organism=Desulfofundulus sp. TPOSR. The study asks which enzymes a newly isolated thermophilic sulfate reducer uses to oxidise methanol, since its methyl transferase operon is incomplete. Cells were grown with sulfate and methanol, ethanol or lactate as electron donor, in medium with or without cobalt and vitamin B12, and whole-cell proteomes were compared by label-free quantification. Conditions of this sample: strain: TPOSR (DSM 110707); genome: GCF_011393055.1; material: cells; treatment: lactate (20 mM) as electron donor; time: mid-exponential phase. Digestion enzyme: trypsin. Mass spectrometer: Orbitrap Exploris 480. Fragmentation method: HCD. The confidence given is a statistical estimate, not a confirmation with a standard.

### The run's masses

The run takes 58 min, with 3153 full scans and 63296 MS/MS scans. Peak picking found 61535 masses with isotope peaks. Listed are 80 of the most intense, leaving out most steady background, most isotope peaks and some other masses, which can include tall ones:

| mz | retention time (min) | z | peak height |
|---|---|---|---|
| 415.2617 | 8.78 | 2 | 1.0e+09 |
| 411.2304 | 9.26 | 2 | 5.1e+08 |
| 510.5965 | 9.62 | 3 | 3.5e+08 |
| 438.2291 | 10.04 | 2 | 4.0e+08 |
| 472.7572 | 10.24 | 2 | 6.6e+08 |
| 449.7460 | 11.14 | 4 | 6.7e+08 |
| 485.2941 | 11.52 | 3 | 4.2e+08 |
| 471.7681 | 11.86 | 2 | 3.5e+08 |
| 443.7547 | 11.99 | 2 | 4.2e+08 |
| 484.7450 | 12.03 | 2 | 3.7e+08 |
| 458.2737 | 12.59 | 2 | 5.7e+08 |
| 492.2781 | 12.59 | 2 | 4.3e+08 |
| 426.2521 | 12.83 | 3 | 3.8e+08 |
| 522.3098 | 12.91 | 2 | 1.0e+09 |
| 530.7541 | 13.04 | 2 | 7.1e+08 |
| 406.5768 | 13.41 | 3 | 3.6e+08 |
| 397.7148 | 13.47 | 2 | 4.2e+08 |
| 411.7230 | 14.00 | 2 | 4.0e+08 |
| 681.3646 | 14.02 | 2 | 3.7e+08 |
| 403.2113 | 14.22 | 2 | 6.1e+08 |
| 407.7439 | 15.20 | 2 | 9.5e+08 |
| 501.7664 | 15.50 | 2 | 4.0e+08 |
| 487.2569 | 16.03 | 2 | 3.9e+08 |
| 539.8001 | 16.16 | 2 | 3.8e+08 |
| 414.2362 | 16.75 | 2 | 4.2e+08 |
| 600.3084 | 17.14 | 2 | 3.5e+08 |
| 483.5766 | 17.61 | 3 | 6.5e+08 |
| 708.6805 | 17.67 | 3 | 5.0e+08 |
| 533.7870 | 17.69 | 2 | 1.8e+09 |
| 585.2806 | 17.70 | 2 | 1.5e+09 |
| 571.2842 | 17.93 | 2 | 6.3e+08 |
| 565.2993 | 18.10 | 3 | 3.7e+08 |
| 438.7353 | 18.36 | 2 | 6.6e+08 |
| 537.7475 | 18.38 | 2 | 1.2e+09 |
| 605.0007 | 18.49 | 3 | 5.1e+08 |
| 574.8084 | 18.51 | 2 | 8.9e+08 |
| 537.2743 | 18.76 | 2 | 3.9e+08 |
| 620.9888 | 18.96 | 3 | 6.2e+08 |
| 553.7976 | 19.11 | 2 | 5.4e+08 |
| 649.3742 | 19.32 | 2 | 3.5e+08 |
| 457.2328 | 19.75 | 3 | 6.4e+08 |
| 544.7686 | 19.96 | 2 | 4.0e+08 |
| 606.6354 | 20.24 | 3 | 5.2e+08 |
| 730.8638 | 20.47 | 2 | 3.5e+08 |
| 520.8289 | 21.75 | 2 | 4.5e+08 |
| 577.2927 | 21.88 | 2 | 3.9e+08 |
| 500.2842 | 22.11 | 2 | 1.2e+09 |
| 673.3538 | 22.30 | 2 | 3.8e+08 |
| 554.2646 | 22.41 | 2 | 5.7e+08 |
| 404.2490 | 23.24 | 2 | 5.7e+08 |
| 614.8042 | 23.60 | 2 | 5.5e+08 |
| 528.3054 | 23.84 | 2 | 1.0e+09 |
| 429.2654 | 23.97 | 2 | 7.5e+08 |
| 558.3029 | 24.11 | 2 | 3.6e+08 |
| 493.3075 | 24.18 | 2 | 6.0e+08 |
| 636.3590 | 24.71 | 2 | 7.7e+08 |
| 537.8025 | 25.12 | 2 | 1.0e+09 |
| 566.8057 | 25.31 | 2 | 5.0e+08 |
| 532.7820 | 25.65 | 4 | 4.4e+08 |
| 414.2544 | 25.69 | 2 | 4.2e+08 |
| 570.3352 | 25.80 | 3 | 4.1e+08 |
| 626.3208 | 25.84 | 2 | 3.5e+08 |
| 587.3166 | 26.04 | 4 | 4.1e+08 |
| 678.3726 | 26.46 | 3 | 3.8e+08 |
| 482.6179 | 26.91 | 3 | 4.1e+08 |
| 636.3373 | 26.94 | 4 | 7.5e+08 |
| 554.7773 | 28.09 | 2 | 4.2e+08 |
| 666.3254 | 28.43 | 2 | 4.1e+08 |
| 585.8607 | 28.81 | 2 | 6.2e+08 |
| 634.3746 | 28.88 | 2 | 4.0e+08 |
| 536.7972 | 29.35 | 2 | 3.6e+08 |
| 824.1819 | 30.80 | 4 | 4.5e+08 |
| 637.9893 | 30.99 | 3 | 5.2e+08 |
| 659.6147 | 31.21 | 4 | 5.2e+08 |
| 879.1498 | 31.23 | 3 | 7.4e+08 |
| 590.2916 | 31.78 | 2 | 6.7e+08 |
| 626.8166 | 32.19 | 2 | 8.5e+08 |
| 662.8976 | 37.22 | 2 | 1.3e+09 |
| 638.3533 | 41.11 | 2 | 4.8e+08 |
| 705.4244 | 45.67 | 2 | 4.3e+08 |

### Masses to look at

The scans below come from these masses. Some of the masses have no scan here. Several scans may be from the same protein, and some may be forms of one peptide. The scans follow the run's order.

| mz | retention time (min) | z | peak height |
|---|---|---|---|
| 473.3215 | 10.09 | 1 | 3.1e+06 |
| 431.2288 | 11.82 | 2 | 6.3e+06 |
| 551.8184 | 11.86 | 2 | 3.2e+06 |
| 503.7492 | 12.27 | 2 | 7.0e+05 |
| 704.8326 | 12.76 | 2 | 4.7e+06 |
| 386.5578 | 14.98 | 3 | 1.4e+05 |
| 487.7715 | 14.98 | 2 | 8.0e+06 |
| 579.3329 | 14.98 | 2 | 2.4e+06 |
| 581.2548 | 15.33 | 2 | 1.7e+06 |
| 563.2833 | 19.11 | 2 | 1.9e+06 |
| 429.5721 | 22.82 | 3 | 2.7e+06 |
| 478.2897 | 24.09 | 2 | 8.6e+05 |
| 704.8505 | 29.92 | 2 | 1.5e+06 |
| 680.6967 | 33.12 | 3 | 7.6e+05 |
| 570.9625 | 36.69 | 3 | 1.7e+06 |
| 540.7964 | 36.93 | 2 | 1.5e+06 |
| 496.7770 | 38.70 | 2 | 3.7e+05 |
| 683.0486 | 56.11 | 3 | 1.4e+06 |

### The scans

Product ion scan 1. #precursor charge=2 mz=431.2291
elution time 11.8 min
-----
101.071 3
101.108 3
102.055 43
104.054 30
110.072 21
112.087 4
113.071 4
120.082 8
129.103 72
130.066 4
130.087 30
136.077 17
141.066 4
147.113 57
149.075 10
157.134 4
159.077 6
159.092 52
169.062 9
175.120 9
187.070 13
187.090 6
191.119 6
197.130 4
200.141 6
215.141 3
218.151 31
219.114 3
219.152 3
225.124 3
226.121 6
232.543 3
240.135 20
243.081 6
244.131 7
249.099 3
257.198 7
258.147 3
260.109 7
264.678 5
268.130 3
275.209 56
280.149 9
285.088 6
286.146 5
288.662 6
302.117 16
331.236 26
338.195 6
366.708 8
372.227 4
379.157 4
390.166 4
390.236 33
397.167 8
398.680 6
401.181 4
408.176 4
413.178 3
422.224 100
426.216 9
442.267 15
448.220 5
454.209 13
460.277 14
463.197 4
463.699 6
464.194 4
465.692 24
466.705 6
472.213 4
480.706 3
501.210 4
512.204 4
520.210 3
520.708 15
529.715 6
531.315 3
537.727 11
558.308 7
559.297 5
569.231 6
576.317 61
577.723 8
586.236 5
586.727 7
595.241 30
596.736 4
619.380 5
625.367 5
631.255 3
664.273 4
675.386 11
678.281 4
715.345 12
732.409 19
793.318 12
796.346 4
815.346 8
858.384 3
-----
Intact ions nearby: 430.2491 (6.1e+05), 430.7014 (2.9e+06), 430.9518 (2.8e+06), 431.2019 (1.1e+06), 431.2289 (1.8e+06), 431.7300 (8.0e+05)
Possible sequences:
  EGVWDKK, probability 0.99
Annotation: 422.224 [prec-H2O++] | 129.103 [y(1)-H2O+] | 576.317 [y(4)+] | 147.113 [y(1)+] | 275.209 [y(2)+] | 159.092 [imm(W)] | 102.055 [a(1)+] | 390.236 [y(3)+] | 130.087 [y(1)-NH3+] | 732.409 [y(6)+] | 302.117 [int. WD] | 187.070 [b(2)+] | 454.209 [b(4)-H2O+] | 715.345 [b(6)+] | 675.386 [y(5)+] | 169.062 [b(2)-H2O+] | 280.149 [y(4)-NH3++] | 366.708 [y(6)++] | 257.198 [y(2)-H2O+] | 244.131 [int. DK] | 558.308 [y(4)-H2O+] | 288.662 [y(4)++] | 338.195 [y(5)++] | 159.077 [a(2)+] | 401.181 [int. VWD] | 372.227 [y(3)-H2O+] | 258.147 [a(3)+] | 101.108 [imm(K)] | 268.130 [b(3)-H2O+]

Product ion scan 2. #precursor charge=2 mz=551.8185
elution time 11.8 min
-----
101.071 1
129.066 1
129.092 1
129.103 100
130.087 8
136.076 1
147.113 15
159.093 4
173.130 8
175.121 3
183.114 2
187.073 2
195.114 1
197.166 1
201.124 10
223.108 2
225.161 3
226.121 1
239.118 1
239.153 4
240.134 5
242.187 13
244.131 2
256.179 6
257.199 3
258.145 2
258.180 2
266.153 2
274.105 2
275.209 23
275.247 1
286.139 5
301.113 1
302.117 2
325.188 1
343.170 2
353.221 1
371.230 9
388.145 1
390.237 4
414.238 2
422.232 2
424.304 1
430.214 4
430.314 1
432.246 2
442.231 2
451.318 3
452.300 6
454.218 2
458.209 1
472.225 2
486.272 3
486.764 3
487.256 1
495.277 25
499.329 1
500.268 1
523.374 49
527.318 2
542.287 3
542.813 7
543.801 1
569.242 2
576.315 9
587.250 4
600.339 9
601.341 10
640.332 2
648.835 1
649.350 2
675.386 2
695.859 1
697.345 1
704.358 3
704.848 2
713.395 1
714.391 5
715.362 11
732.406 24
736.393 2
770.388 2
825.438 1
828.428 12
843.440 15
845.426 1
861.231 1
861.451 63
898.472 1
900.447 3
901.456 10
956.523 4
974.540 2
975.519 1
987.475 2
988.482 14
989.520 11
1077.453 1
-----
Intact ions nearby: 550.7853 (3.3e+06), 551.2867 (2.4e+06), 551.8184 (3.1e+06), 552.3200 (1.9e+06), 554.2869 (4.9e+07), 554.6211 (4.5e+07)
Compared with scan 1, this peptide measures about 241.18 Da heavier. The peaks in common include scan 1's y(1)+, y(2)+, y(3)+, y(4)+, y(5)+ and y(6)+. Moved by the same mass: scan 1's b(6)+ to 956.523 (b(8)+ here).
Possible sequences:
  LKEGVWDKK, probability 0.99
Annotation: 129.103 [y(1)-H2O+] | 861.451 [y(7)+] | 495.277 [y(8)++] | 732.406 [y(6)+] | 275.209 [y(2)+] | 843.440 [y(7)-H2O+] | 147.113 [y(1)+] | 242.187 [b(2)+] | 828.428 [b(7)+] | 576.315 [y(4)+] | 371.230 [b(3)+] | 130.087 [y(1)-NH3+] | 542.813 [prec-H2O++] | 714.391 [y(6)-H2O+] | 240.134 [int. KE-H2O] | 286.139 [int. EGV] | 956.523 [b(8)+] | 159.093 [imm(W)] | 390.237 [y(3)+] | 430.214 [int. WDK] | 486.764 [y(8)-NH3++] | 257.199 [y(2)-H2O+] | 486.272 [y(8)-H2O++] | 225.161 [b(2)-NH3+] | 527.318 [b(5)+] | 258.145 [int. KE] | 302.117 [int. WD] | 675.386 [y(5)+] | 244.131 [int. DK] | 414.238 [int. KEGV] | 187.073 [int. EG] | 472.225 [int. EGVW] | 258.180 [y(2)-NH3+] | 353.221 [b(3)-H2O+] | 713.395 [b(6)+] | 458.209 [int. GVWD] | 499.329 [a(5)+]

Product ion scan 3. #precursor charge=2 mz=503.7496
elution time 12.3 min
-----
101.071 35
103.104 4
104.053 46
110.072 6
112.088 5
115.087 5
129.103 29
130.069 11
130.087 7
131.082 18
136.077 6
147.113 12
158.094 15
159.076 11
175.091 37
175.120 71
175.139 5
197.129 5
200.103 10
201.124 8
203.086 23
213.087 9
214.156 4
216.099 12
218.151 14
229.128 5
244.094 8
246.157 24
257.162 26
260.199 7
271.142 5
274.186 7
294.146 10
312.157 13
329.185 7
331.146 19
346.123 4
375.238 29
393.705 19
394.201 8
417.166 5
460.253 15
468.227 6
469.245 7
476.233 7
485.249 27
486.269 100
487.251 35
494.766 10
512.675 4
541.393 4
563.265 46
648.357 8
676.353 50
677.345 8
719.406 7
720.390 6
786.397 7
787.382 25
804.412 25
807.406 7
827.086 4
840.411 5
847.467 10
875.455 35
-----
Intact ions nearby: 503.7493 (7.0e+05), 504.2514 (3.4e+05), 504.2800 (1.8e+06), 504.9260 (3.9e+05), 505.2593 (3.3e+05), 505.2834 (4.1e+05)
Possible sequences:
  MAQISEEAK, probability 0.99
Annotation: 676.353 [y(6)+] | 104.053 [imm(M)] | 563.265 [y(5)+] | 175.091 [a(2)+] | 101.071 [imm(Q)] | 875.455 [y(8)+] | 129.103 [y(1)-H2O+] | 804.412 [y(7)+] | 787.382 [y(7)-NH3+] | 203.086 [b(2)+] | 393.705 [y(7)-H2O++] | 331.146 [b(3)+] | 218.151 [y(2)+] | 147.113 [y(1)+] | 394.201 [y(7)-NH3++] | 201.124 [y(2)-NH3+] | 476.233 [y(4)+] | 329.185 [y(3)-H2O+] | 786.397 [y(7)-H2O+] | 130.087 [y(1)-NH3+] | 417.166 [int. SEEA] | 346.123 [int. SEE]

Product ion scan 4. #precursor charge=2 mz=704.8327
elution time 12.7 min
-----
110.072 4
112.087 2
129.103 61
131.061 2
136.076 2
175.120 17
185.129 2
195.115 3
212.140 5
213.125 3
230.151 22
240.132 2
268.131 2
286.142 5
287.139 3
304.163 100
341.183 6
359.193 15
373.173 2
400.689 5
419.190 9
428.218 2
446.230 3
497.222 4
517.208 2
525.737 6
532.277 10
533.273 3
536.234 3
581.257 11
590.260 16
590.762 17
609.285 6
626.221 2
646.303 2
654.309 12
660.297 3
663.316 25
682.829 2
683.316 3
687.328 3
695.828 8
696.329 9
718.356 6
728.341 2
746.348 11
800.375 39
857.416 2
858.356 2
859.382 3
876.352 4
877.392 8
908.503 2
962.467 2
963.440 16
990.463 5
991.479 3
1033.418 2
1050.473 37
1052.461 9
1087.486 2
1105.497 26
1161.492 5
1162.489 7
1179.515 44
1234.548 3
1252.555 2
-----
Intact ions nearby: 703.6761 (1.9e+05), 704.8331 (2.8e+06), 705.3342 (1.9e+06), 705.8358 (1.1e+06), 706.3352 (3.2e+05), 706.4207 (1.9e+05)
Possible sequences:
  TKESYHMIDER, probability 0.99
Annotation: 304.163 [y(2)+] | 1179.515 [y(9)+] | 800.375 [y(6)+] | 1050.473 [y(8)+] | 1105.497 [b(9)+] | 663.316 [y(5)+] | 230.151 [b(2)+] | 590.762 [y(9)++ isotope] | 175.120 [y(1)+] | 963.440 [y(7)+] | 590.260 [y(9)++] | 359.193 [b(3)+] | 654.309 [y(10)++] | 581.257 [y(9)-H2O++] | 746.348 [b(6)+] | 532.277 [y(4)+] | 419.190 [y(3)+] | 696.329 [prec-H2O++ isotope] | 695.828 [prec-H2O++] | 877.392 [b(7)+] | 1162.489 [y(9)-NH3+] | 609.285 [b(5)+] | 525.737 [y(8)++] | 718.356 [a(6)+] | 341.183 [b(3)-H2O+] | 1161.492 [y(9)-H2O+] | 212.140 [b(2)-H2O+] | 400.689 [y(6)++] | 110.072 [imm(H)] | 497.222 [int. HMID] | 1234.548 [b(10)+] | 213.125 [b(2)-NH3+] | 287.139 [y(2)-NH3+] | 446.230 [b(4)+] | 859.382 [b(7)-H2O+] | 136.076 [imm(Y)] | 1087.486 [b(9)-H2O+] | 428.218 [b(4)-H2O+] | 728.341 [b(6)-H2O+] | 517.208 [int. ESYH] | 112.087 [imm(R-NH3)]

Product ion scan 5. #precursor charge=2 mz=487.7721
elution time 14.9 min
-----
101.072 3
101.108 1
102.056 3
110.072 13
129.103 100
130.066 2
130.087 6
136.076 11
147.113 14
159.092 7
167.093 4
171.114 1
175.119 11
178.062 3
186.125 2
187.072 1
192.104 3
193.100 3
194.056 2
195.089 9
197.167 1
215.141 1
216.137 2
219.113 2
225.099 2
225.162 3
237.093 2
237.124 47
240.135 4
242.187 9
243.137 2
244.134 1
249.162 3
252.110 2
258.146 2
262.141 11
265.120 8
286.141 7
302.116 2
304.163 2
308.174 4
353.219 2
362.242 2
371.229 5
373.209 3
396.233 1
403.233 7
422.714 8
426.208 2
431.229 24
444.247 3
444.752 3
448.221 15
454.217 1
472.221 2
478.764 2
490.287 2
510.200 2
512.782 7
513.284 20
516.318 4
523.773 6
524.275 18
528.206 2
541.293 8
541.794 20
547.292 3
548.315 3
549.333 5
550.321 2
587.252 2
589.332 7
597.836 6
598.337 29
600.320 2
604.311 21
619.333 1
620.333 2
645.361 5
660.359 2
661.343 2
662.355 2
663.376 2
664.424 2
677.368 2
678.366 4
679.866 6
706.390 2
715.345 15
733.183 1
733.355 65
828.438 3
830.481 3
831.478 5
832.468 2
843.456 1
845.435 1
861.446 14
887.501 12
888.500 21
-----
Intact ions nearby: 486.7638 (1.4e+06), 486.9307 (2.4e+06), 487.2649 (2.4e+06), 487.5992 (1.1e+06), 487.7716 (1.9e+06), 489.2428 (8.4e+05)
Relative to scan 2, this peptide measures about 128.09 Da lighter. Recurring here: that scan's b(2)+, b(3)+ and y(1)+. Shifted by that mass: that scan's y(3)+ to 262.141 (y(2)+ here), y(4)+ to 448.221 (y(3)+ here), y(5)+ to 547.292 (y(4)+ here), y(6)+ to 604.311 (y(5)+ here), y(7)+ to 733.355 (y(6)+ here).
Possible sequences:
  LKEGVWDK, probability 0.99
Annotation: 129.103 [y(1)-H2O+] | 733.355 [y(6)+] | 431.229 [y(7)++] | 604.311 [y(5)+] | 715.345 [y(6)-H2O+] | 448.221 [y(3)+] | 861.446 [y(7)+] | 147.113 [y(1)+] | 262.141 [y(2)+] | 242.187 [b(2)+] | 422.714 [y(7)-NH3++] | 286.141 [int. EGV] | 159.092 [imm(W)] | 130.087 [y(1)-NH3+] | 371.229 [b(3)+] | 102.056 [imm(E)] | 547.292 [y(4)+] | 225.162 [b(2)-NH3+] | 478.764 [prec-H2O++] | 472.221 [int. EGVW] | 353.219 [b(3)-H2O+] | 101.108 [imm(K)]
Another precursor seems to contribute: TYIGHGGKEIVER (3+), giving 175.119 [y(1)+] | 265.120 [b(2)+] | 304.163 [y(2)+] | 403.233 [y(3)+] | 516.318 [y(4)+] | 645.361 [y(5)+] | 830.481 [y(7)+] | 887.501 [y(8)+]

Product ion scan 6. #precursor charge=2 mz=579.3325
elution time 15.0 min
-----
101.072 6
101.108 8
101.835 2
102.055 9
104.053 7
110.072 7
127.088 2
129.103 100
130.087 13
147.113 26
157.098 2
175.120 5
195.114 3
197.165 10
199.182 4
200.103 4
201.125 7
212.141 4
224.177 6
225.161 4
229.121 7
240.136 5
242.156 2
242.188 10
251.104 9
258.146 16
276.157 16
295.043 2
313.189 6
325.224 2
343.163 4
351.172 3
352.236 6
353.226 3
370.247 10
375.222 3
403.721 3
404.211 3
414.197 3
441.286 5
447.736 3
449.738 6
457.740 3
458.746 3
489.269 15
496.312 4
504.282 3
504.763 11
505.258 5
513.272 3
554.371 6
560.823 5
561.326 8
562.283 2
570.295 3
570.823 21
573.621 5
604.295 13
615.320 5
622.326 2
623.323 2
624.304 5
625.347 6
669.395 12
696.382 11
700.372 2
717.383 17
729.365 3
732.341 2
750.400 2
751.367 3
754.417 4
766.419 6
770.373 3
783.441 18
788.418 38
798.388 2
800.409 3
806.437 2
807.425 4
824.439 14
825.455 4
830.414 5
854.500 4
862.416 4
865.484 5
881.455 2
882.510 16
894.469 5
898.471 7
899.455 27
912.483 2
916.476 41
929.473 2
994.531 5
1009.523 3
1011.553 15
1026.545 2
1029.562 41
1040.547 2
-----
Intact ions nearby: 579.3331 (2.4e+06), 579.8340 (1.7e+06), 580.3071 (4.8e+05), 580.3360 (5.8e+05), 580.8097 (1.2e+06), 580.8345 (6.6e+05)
Possible sequences:
  KLQALDNVEK, probability 0.99
Annotation: 129.103 [y(1)-H2O+] | 916.476 [y(8)+] | 1029.562 [y(9)+] | 788.418 [y(7)+] | 899.455 [y(8)-NH3+] | 147.113 [y(1)+] | 570.823 [prec-NH3++] | 783.441 [b(7)+] | 717.383 [y(6)+] | 258.146 [y(2)-H2O+] | 882.510 [b(8)+] | 276.157 [y(2)+] | 489.269 [y(4)+] | 1011.553 [b(9)+] | 604.295 [y(5)+] | 130.087 [y(1)-NH3+] | 669.395 [b(6)+] | 242.188 [b(2)+] | 370.247 [b(3)+] | 102.055 [imm(E)] | 101.108 [a(1)+] | 898.471 [y(8)-H2O+] | 201.125 [int. LD-CO] | 229.121 [int. LD] | 766.419 [b(7)-NH3+] | 313.189 [int. LQA] | 101.072 [imm(Q)] | 224.177 [b(2)-H2O+] | 554.371 [b(5)+] | 449.738 [y(8)-H2O++] | 352.236 [b(3)-H2O+] | 994.531 [b(9)-NH3+] | 441.286 [b(4)+] | 865.484 [b(8)-NH3+] | 343.163 [int. LDN] | 225.161 [b(2)-NH3+] | 200.103 [int. QA] | 458.746 [y(8)++] | 375.222 [y(3)+] | 414.197 [int. ALDN]

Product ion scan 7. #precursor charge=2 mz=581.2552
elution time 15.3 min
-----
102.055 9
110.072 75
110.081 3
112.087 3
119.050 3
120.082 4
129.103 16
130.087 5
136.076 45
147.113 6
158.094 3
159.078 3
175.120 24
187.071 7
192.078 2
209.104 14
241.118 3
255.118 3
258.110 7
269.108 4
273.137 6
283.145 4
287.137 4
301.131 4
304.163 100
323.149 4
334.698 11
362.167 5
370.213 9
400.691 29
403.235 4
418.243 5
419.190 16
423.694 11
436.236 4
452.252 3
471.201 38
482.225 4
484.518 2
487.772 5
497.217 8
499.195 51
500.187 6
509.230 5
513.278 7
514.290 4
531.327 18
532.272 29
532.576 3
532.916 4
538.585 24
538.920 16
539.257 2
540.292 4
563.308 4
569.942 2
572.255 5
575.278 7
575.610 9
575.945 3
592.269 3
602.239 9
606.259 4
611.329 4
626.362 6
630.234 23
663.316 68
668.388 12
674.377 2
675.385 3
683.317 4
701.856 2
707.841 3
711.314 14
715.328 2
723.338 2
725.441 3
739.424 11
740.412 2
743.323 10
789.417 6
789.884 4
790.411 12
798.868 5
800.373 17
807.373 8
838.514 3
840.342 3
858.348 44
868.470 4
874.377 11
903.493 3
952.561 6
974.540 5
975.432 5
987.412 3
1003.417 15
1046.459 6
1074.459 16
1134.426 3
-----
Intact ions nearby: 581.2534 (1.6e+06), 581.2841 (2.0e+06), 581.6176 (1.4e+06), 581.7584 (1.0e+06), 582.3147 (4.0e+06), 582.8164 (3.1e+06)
Relative to scan 4, the neutral mass is about 247.16 Da lighter. The peaks in common include that scan's y(1)+, y(2)+, y(3)+, y(4)+, y(5)+, y(6)+ and y(6)++. Shifted by that mass: that scan's b(6)+ to 499.195 (b(4)+ here), b(7)+ to 630.234 (b(5)+ here), b(9)+ to 858.348 (b(7)+ here).
Possible sequences:
  (-18.01)-ESYHMIDER, probability 0.70
Annotation: 304.163 [y(2)+] | 110.072 [imm(H)] | 663.316 [y(5)+] | 499.195 [b(4)+] | 136.076 [imm(Y)] | 858.348 [b(7)+] | 471.201 [a(4)+] | 532.272 [y(4)+] | 400.691 [y(6)++] | 175.120 [y(1)+] | 630.234 [b(5)+] | 800.373 [y(6)+] | 419.190 [y(3)+] | 743.323 [b(6)+] | 602.239 [a(5)+] | 102.055 [imm(E)] | 497.217 [int. HMID] | 273.137 [int. YH-CO] | 572.255 [prec-H2O++] | 482.225 [y(7)++] | 269.108 [int. HM] | 301.131 [int. YH] | 287.137 [y(2)-NH3+] | 158.094 [y(1)-NH3+] | 840.342 [b(7)-H2O+] | 112.087 [imm(R-NH3)] | 715.328 [a(6)+]

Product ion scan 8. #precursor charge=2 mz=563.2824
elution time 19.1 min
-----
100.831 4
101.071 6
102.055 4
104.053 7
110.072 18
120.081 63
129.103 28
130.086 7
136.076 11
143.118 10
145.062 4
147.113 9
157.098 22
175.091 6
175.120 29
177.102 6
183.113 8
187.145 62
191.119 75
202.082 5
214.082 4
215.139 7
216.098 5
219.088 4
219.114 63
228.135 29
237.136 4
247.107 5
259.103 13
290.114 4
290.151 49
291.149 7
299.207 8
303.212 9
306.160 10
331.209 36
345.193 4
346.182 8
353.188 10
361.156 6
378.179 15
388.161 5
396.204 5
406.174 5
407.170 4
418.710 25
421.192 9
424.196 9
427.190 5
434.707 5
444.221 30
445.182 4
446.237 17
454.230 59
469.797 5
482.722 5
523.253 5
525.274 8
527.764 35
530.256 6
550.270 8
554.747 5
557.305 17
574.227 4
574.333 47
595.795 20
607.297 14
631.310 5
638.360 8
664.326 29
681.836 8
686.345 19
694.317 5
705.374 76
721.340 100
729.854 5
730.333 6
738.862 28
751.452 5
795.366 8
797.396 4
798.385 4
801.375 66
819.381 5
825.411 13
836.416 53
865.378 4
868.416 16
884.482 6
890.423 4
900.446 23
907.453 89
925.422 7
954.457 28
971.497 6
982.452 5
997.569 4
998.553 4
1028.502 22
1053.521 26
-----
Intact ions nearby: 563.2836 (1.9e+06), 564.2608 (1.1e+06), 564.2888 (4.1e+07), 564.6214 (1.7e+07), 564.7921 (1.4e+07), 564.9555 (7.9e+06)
Possible sequences:
  AFAMMKDGVR, probability 0.99
Annotation: 907.453 [y(8)+] | 705.374 [y(6)+] | 191.119 [a(2)+] | 120.081 [imm(F)] | 219.114 [b(2)+] | 454.230 [y(8)++] | 836.416 [y(7)+] | 290.151 [b(3)+] | 574.333 [y(5)+] | 331.209 [y(3)+] | 527.764 [y(9)++] | 175.120 [y(1)+] | 129.103 [int. GV-CO] | 418.710 [y(7)++] | 157.098 [int. GV] | 446.237 [y(4)+] | 557.305 [y(5)-NH3+] | 353.188 [y(6)++] | 421.192 [b(4)+] | 104.053 [imm(M)] | 819.381 [y(7)-NH3+] | 890.423 [y(8)-NH3+]

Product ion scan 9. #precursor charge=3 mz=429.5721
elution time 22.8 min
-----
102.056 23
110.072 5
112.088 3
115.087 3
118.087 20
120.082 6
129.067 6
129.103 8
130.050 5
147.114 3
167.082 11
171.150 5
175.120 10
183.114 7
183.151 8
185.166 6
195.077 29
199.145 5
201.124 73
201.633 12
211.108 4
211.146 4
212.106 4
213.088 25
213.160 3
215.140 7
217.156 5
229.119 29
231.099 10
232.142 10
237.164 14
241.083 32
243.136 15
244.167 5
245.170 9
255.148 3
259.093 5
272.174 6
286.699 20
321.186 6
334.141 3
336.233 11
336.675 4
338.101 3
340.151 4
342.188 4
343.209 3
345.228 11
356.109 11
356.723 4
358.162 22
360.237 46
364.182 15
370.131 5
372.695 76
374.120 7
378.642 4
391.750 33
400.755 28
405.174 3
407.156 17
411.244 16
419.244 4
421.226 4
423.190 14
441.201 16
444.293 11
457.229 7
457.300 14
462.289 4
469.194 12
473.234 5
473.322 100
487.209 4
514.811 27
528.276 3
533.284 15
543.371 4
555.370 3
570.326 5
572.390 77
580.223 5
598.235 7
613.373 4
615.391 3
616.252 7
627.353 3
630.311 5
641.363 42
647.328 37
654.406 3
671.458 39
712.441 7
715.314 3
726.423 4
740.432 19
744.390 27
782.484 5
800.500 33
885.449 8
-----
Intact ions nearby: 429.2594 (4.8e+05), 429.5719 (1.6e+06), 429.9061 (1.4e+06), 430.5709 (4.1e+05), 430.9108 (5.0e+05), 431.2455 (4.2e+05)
Possible sequences:
  EEDIEVVIGRK, probability 0.99
Annotation: 473.322 [y(4)+] | 572.390 [y(5)+] | 201.124 [int. DI-CO] | 360.237 [y(3)+] | 671.458 [y(6)+] | 391.750 [y(7)-H2O++] | 800.500 [y(7)+] | 241.083 [b(2)-H2O+] | 229.119 [int. DI] | 400.755 [y(7)++] | 514.811 [y(9)++] | 102.056 [a(1)+] | 358.162 [int. EDI] | 286.699 [y(5)++] | 243.136 [int. IE] | 457.300 [y(8)++] | 237.164 [y(4)++] | 469.194 [b(4)-H2O+] | 356.109 [b(3)-H2O+] | 336.233 [y(6)++] | 231.099 [a(2)+] | 129.103 [y(1)-H2O+] | 215.140 [int. IE-CO] | 616.252 [b(5)+] | 457.229 [int. DIEV] | 374.120 [b(3)+] | 598.235 [b(5)-H2O+] | 185.166 [int. VI-CO] | 570.326 [y(10)-H2O++] | 782.484 [y(7)-H2O+] | 171.150 [int. VV-CO] | 259.093 [b(2)+] | 199.145 [int. VV] | 340.151 [int. EDI-H2O] | 487.209 [b(4)+] | 715.314 [b(6)+] | 555.370 [y(5)-NH3+] | 112.088 [imm(R-NH3)] | 343.209 [y(3)-NH3+] | 147.114 [y(1)+] | 213.160 [int. VI]

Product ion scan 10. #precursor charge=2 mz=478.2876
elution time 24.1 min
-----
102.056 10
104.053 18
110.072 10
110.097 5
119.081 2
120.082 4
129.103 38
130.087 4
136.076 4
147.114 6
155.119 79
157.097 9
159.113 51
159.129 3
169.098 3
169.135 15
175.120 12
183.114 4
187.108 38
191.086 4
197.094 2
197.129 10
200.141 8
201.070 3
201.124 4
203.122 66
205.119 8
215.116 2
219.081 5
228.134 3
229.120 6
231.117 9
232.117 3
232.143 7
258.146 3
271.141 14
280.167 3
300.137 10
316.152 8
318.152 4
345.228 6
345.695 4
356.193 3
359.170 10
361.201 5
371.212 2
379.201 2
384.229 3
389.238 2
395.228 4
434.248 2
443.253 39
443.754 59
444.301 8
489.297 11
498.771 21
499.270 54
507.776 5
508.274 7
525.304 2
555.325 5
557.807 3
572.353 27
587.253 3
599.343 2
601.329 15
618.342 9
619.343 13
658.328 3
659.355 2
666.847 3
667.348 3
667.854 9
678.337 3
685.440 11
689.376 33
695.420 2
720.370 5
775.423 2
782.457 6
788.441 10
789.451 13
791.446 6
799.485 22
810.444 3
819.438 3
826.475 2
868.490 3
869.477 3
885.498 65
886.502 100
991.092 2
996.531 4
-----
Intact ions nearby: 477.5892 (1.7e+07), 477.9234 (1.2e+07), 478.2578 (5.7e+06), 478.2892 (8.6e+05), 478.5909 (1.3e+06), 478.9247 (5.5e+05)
Possible sequences:
  GVNLQVIGR, probability 0.90
Annotation: 129.103 [a(2)+] | 572.353 [y(5)+] | 799.485 [y(7)+] | 271.141 [b(3)+] | 175.120 [y(1)+] | 685.440 [y(6)+] | 157.097 [b(2)+] | 444.301 [y(4)+] | 232.143 [y(2)+] | 345.228 [y(3)+] | 782.457 [y(7)-NH3+] | 555.325 [y(5)-NH3+] | 384.229 [b(4)+] | 215.116 [y(2)-NH3+]

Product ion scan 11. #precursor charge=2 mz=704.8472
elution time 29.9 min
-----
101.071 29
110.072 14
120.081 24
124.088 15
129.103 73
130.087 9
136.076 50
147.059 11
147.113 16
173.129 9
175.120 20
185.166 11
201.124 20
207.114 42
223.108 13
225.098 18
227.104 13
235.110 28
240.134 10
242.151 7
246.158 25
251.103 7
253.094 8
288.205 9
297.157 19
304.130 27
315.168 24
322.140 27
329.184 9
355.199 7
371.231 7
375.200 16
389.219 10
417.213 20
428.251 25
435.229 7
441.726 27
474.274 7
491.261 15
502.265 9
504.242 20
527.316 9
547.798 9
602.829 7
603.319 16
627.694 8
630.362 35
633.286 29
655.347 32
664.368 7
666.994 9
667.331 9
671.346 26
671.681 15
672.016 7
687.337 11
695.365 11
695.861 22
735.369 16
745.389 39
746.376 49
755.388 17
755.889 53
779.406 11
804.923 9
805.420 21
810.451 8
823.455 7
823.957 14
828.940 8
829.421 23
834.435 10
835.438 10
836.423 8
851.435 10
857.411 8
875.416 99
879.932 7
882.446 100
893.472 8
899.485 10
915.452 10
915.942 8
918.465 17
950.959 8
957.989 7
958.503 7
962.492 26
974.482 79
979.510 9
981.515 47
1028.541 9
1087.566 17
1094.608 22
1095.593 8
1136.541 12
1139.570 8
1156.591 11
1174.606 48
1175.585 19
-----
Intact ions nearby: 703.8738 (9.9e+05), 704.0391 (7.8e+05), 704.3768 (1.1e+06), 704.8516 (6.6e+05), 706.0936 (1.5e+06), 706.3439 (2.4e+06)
Possible sequences:
  AYSLVEIEEAER, probability 0.90
Annotation: 875.416 [y(7)+] | 974.482 [y(8)+] | 136.076 [imm(Y)] | 746.376 [y(6)+] | 1174.606 [y(10)+] | 207.114 [a(2)+] | 633.286 [y(5)+] | 235.110 [b(2)+] | 322.140 [b(3)+] | 304.130 [b(3)-H2O+] | 504.242 [y(4)+] | 175.120 [y(1)+] | 417.213 [b(4)-H2O+] | 1087.566 [y(9)+] | 375.200 [y(3)+] | 1156.591 [y(10)-H2O+] | 857.411 [y(7)-H2O+] | 435.229 [b(4)+]

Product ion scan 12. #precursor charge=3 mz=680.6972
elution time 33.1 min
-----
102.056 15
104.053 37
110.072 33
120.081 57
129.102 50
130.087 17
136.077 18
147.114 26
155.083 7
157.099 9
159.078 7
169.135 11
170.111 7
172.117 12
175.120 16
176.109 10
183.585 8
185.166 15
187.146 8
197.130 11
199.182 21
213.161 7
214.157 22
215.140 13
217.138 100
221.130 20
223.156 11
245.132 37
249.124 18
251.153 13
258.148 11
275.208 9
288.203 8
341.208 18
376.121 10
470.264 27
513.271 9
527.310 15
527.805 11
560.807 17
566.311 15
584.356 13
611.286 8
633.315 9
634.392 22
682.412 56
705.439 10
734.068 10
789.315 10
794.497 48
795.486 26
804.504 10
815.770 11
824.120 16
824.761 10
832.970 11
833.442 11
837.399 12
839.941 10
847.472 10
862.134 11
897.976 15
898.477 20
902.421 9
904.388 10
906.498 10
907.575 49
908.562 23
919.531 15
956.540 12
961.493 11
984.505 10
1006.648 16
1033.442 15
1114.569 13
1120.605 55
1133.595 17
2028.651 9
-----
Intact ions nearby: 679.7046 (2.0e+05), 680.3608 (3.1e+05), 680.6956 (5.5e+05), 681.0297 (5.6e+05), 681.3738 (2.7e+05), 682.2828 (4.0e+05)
Possible sequences:
  MLMEDLGNEVILPPRPSK via the M+1 peak, probability 0.90
Annotation: 217.138 [a(2)+] | 129.102 [y(1)-H2O+] | 907.575 [y(8)+] | 794.497 [y(7)+] | 245.132 [b(2)+] | 104.053 [imm(M)] | 147.114 [y(1)+] | 898.477 [y(16)++ isotope] | 341.208 [y(6)++] | 130.087 [y(1)-NH3+] | 1006.648 [y(9)+] | 897.976 [y(16)++] | 1033.442 [b(9)+] | 102.056 [imm(E)] | 584.356 [y(5)+] | 904.388 [b(8)+] | 376.121 [int. MED] | 157.099 [y(3)-H2O++]

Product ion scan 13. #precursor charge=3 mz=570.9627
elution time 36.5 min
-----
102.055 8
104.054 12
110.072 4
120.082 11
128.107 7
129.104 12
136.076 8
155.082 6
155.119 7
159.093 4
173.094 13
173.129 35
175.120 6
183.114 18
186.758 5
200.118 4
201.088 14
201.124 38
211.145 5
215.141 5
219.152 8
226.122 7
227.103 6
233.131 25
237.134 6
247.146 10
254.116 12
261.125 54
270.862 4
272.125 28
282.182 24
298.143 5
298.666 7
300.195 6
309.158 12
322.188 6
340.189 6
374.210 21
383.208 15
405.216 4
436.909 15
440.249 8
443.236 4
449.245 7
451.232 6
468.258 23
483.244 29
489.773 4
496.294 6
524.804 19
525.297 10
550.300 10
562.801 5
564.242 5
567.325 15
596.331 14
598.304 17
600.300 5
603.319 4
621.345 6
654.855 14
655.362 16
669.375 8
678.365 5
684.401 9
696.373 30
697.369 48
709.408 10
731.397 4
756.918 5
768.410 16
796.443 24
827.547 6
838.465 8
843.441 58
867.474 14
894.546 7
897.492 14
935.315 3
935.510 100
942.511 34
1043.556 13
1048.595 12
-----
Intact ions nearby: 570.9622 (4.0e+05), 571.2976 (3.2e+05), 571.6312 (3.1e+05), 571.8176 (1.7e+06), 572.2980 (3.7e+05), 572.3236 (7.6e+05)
Possible sequences:
  EAAMPYLPELLGGHGR, probability 0.99
Annotation: 935.510 [y(9)+] | 483.244 [y(5)+] | 272.125 [b(3)+] | 468.258 [y(9)++] | 374.210 [int. PYL] | 524.804 [y(10)++] | 655.362 [y(12)++ isotope] | 596.331 [y(6)+] | 201.088 [b(2)+] | 654.855 [y(12)++] | 173.094 [a(2)+] | 1048.595 [y(10)+] | 104.054 [imm(M)] | 254.116 [b(3)-H2O+] | 709.408 [y(7)+] | 102.055 [a(1)+] | 838.465 [y(8)+] | 136.076 [imm(Y)] | 298.666 [y(6)++] | 175.120 [y(1)+] | 340.189 [int. LPE] | 110.072 [imm(H)]

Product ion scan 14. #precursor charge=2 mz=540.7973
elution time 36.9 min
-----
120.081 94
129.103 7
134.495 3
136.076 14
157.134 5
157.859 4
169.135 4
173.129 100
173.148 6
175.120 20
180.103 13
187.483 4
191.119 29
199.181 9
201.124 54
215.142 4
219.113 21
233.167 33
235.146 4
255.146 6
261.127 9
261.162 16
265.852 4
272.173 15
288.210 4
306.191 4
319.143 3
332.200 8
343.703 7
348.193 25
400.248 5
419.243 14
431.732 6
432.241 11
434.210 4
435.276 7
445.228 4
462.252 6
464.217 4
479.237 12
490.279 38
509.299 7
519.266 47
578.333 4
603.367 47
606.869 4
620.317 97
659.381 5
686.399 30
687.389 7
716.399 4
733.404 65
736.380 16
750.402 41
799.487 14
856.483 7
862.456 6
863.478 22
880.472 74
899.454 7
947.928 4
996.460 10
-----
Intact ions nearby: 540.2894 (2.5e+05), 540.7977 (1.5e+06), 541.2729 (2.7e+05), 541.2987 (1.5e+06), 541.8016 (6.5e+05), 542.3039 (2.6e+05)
Possible sequences:
  SLFLTGWTR, probability 0.99
Annotation: 173.129 [a(2)+] | 620.317 [y(5)+] | 120.081 [imm(F)] | 880.472 [y(7)+] | 733.404 [y(6)+] | 201.124 [b(2)+] | 519.266 [y(4)+] | 233.167 [int. LF-CO] | 348.193 [b(3)+] | 175.120 [y(1)+] | 261.162 [int. LF] | 431.732 [y(7)-H2O++] | 862.456 [y(7)-H2O+] | 462.252 [y(3)+] | 215.142 [int. LT]

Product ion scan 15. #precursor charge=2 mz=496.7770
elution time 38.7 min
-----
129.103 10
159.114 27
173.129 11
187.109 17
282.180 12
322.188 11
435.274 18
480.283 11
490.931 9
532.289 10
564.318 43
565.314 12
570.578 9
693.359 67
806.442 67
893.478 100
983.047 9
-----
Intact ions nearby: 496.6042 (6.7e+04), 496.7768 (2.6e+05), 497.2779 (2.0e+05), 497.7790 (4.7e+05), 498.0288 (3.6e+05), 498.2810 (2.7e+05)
Possible sequences:
  VSLEELFR, probability 0.99
Annotation: 893.478 [y(7)+] | 693.359 [y(5)+] | 806.442 [y(6)+] | 564.318 [y(4)+] | 159.114 [a(2)+] | 435.274 [y(3)+] | 187.109 [b(2)+] | 282.180 [b(3)-H2O+] | 322.188 [y(2)+]

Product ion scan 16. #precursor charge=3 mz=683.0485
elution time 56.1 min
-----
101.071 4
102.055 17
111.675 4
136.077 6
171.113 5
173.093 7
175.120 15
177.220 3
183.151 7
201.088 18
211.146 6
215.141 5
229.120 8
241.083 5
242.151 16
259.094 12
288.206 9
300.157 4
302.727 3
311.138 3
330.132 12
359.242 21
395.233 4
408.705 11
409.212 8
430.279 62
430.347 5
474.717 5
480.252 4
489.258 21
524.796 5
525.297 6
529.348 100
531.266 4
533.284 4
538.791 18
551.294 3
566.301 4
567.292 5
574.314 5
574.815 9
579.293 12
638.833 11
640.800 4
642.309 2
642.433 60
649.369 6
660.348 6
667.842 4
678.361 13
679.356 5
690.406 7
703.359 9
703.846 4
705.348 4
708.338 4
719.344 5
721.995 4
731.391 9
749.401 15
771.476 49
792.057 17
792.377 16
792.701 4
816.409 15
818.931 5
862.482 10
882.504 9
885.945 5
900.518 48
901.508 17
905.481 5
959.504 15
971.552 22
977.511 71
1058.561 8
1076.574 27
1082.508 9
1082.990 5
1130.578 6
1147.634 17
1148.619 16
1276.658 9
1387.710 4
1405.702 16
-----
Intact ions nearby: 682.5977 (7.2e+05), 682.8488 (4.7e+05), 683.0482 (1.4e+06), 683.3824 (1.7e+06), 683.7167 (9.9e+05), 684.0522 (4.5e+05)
Possible sequences:
  EAQLHVALDVAEEIVAALR, probability 0.99
Annotation: 529.348 [y(5)+] | 977.511 [b(9)+] | 430.279 [y(4)+] | 642.433 [y(6)+] | 771.476 [y(7)+] | 900.518 [y(8)+] | 1076.574 [b(10)+] | 971.552 [y(9)+] | 359.242 [y(3)+] | 489.258 [b(9)++] | 201.088 [b(2)+] | 538.791 [b(10)++] | 102.055 [a(1)+] | 242.151 [int. QL] | 1405.702 [b(13)+] | 749.401 [b(7)+] | 959.504 [b(9)-H2O+] | 175.120 [y(1)+] | 678.361 [b(6)+] | 259.094 [int. EE] | 579.293 [b(5)+] | 330.132 [int. AEE] | 638.833 [b(12)++] | 862.482 [b(8)+] | 731.391 [b(7)-H2O+] | 703.359 [b(13)++] | 882.504 [y(8)-H2O+] | 288.206 [y(2)+] | 1276.658 [b(12)+] | 1058.561 [b(10)-H2O+] | 229.120 [int. LD] | 173.093 [a(2)+] | 660.348 [b(6)-H2O+] | 171.113 [int. VA] | 574.314 [b(11)++] | 241.083 [int. EE-H2O] | 300.157 [int. ALD] | 480.252 [b(9)-H2O++] | 101.071 [imm(Q)] | 551.294 [a(5)+] | 311.138 [b(3)-H2O+]

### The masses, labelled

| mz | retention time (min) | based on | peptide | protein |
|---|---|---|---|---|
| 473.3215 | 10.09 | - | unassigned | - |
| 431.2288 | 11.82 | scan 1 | EGVWDKK | D-3-phosphoglycerate dehydrogenase (A0A1M6LFM6) |
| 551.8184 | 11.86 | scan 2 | LKEGVWDKK | D-3-phosphoglycerate dehydrogenase (A0A1M6LFM6) |
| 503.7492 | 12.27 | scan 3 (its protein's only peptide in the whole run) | MAQISEEAK | FCD domain-containing protein (A0A6N7IL96) (rests on one peptide) |
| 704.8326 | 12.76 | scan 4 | TKESYHMIDER | D-3-phosphoglycerate dehydrogenase (A0A1M6LFM6) |
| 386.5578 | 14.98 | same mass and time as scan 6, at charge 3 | KLQALDNVEK | Predicted nucleotide-binding protein, sugar kinase/HSP70/actin superfamily (A0A1M6LKE8) |
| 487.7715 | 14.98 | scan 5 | LKEGVWDK | D-3-phosphoglycerate dehydrogenase (A0A1M6LFM6) |
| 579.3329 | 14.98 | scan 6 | KLQALDNVEK | Predicted nucleotide-binding protein, sugar kinase/HSP70/actin superfamily (A0A1M6LKE8) |
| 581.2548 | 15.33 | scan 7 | (-18.01)-ESYHMIDER (uncertain) | D-3-phosphoglycerate dehydrogenase (A0A1M6LFM6), if the peptide is right |
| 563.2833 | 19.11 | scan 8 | AFAMMKDGVR | D-3-phosphoglycerate dehydrogenase (A0A1M6LFM6) |
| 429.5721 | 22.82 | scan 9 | EEDIEVVIGRK | D-3-phosphoglycerate dehydrogenase (A0A1M6LFM6) |
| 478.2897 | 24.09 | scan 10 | GVNLQVIGR | D-3-phosphoglycerate dehydrogenase (A0A1M6LFM6) |
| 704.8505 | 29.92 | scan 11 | AYSLVEIEEAER | Predicted nucleotide-binding protein, sugar kinase/HSP70/actin superfamily (A0A1M6LKE8) |
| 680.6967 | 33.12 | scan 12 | MLMEDLGNEVILPPRPSK via the M+1 peak | Predicted nucleotide-binding protein, sugar kinase/HSP70/actin superfamily (A0A1M6LKE8) |
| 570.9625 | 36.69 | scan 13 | EAAMPYLPELLGGHGR | Predicted nucleotide-binding protein, sugar kinase/HSP70/actin superfamily (A0A1M6LKE8) |
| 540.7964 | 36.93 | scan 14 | SLFLTGWTR | Predicted nucleotide-binding protein, sugar kinase/HSP70/actin superfamily (A0A1M6LKE8) |
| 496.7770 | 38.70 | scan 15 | VSLEELFR | D-3-phosphoglycerate dehydrogenase (A0A1M6LFM6) |
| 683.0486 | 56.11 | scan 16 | EAQLHVALDVAEEIVAALR | D-3-phosphoglycerate dehydrogenase (A0A1M6LFM6) |

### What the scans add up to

- Scans 1, 2, 4, 5, 8, 9, 10, 15 and 16: 9 peptides of D-3-phosphoglycerate dehydrogenase (SAMN02745219_03140, A0A1M6LFM6, Desulfofundulus thermosubterraneus). These scans cover residues 21-31, 63-71, 124-132, 187-194, 206-226 and 286-304 of its 527 residues. Scan 7 may belong here too.
- Scans 6, 11, 12, 13 and 14: 5 peptides of Predicted nucleotide-binding protein, sugar kinase/HSP70/actin superfamily (SAMN02745219_03171, A0A1M6LKE8, Desulfofundulus thermosubterraneus). These scans cover residues 18-35, 142-151, 180-191, 243-251 and 266-281 of its 362 residues.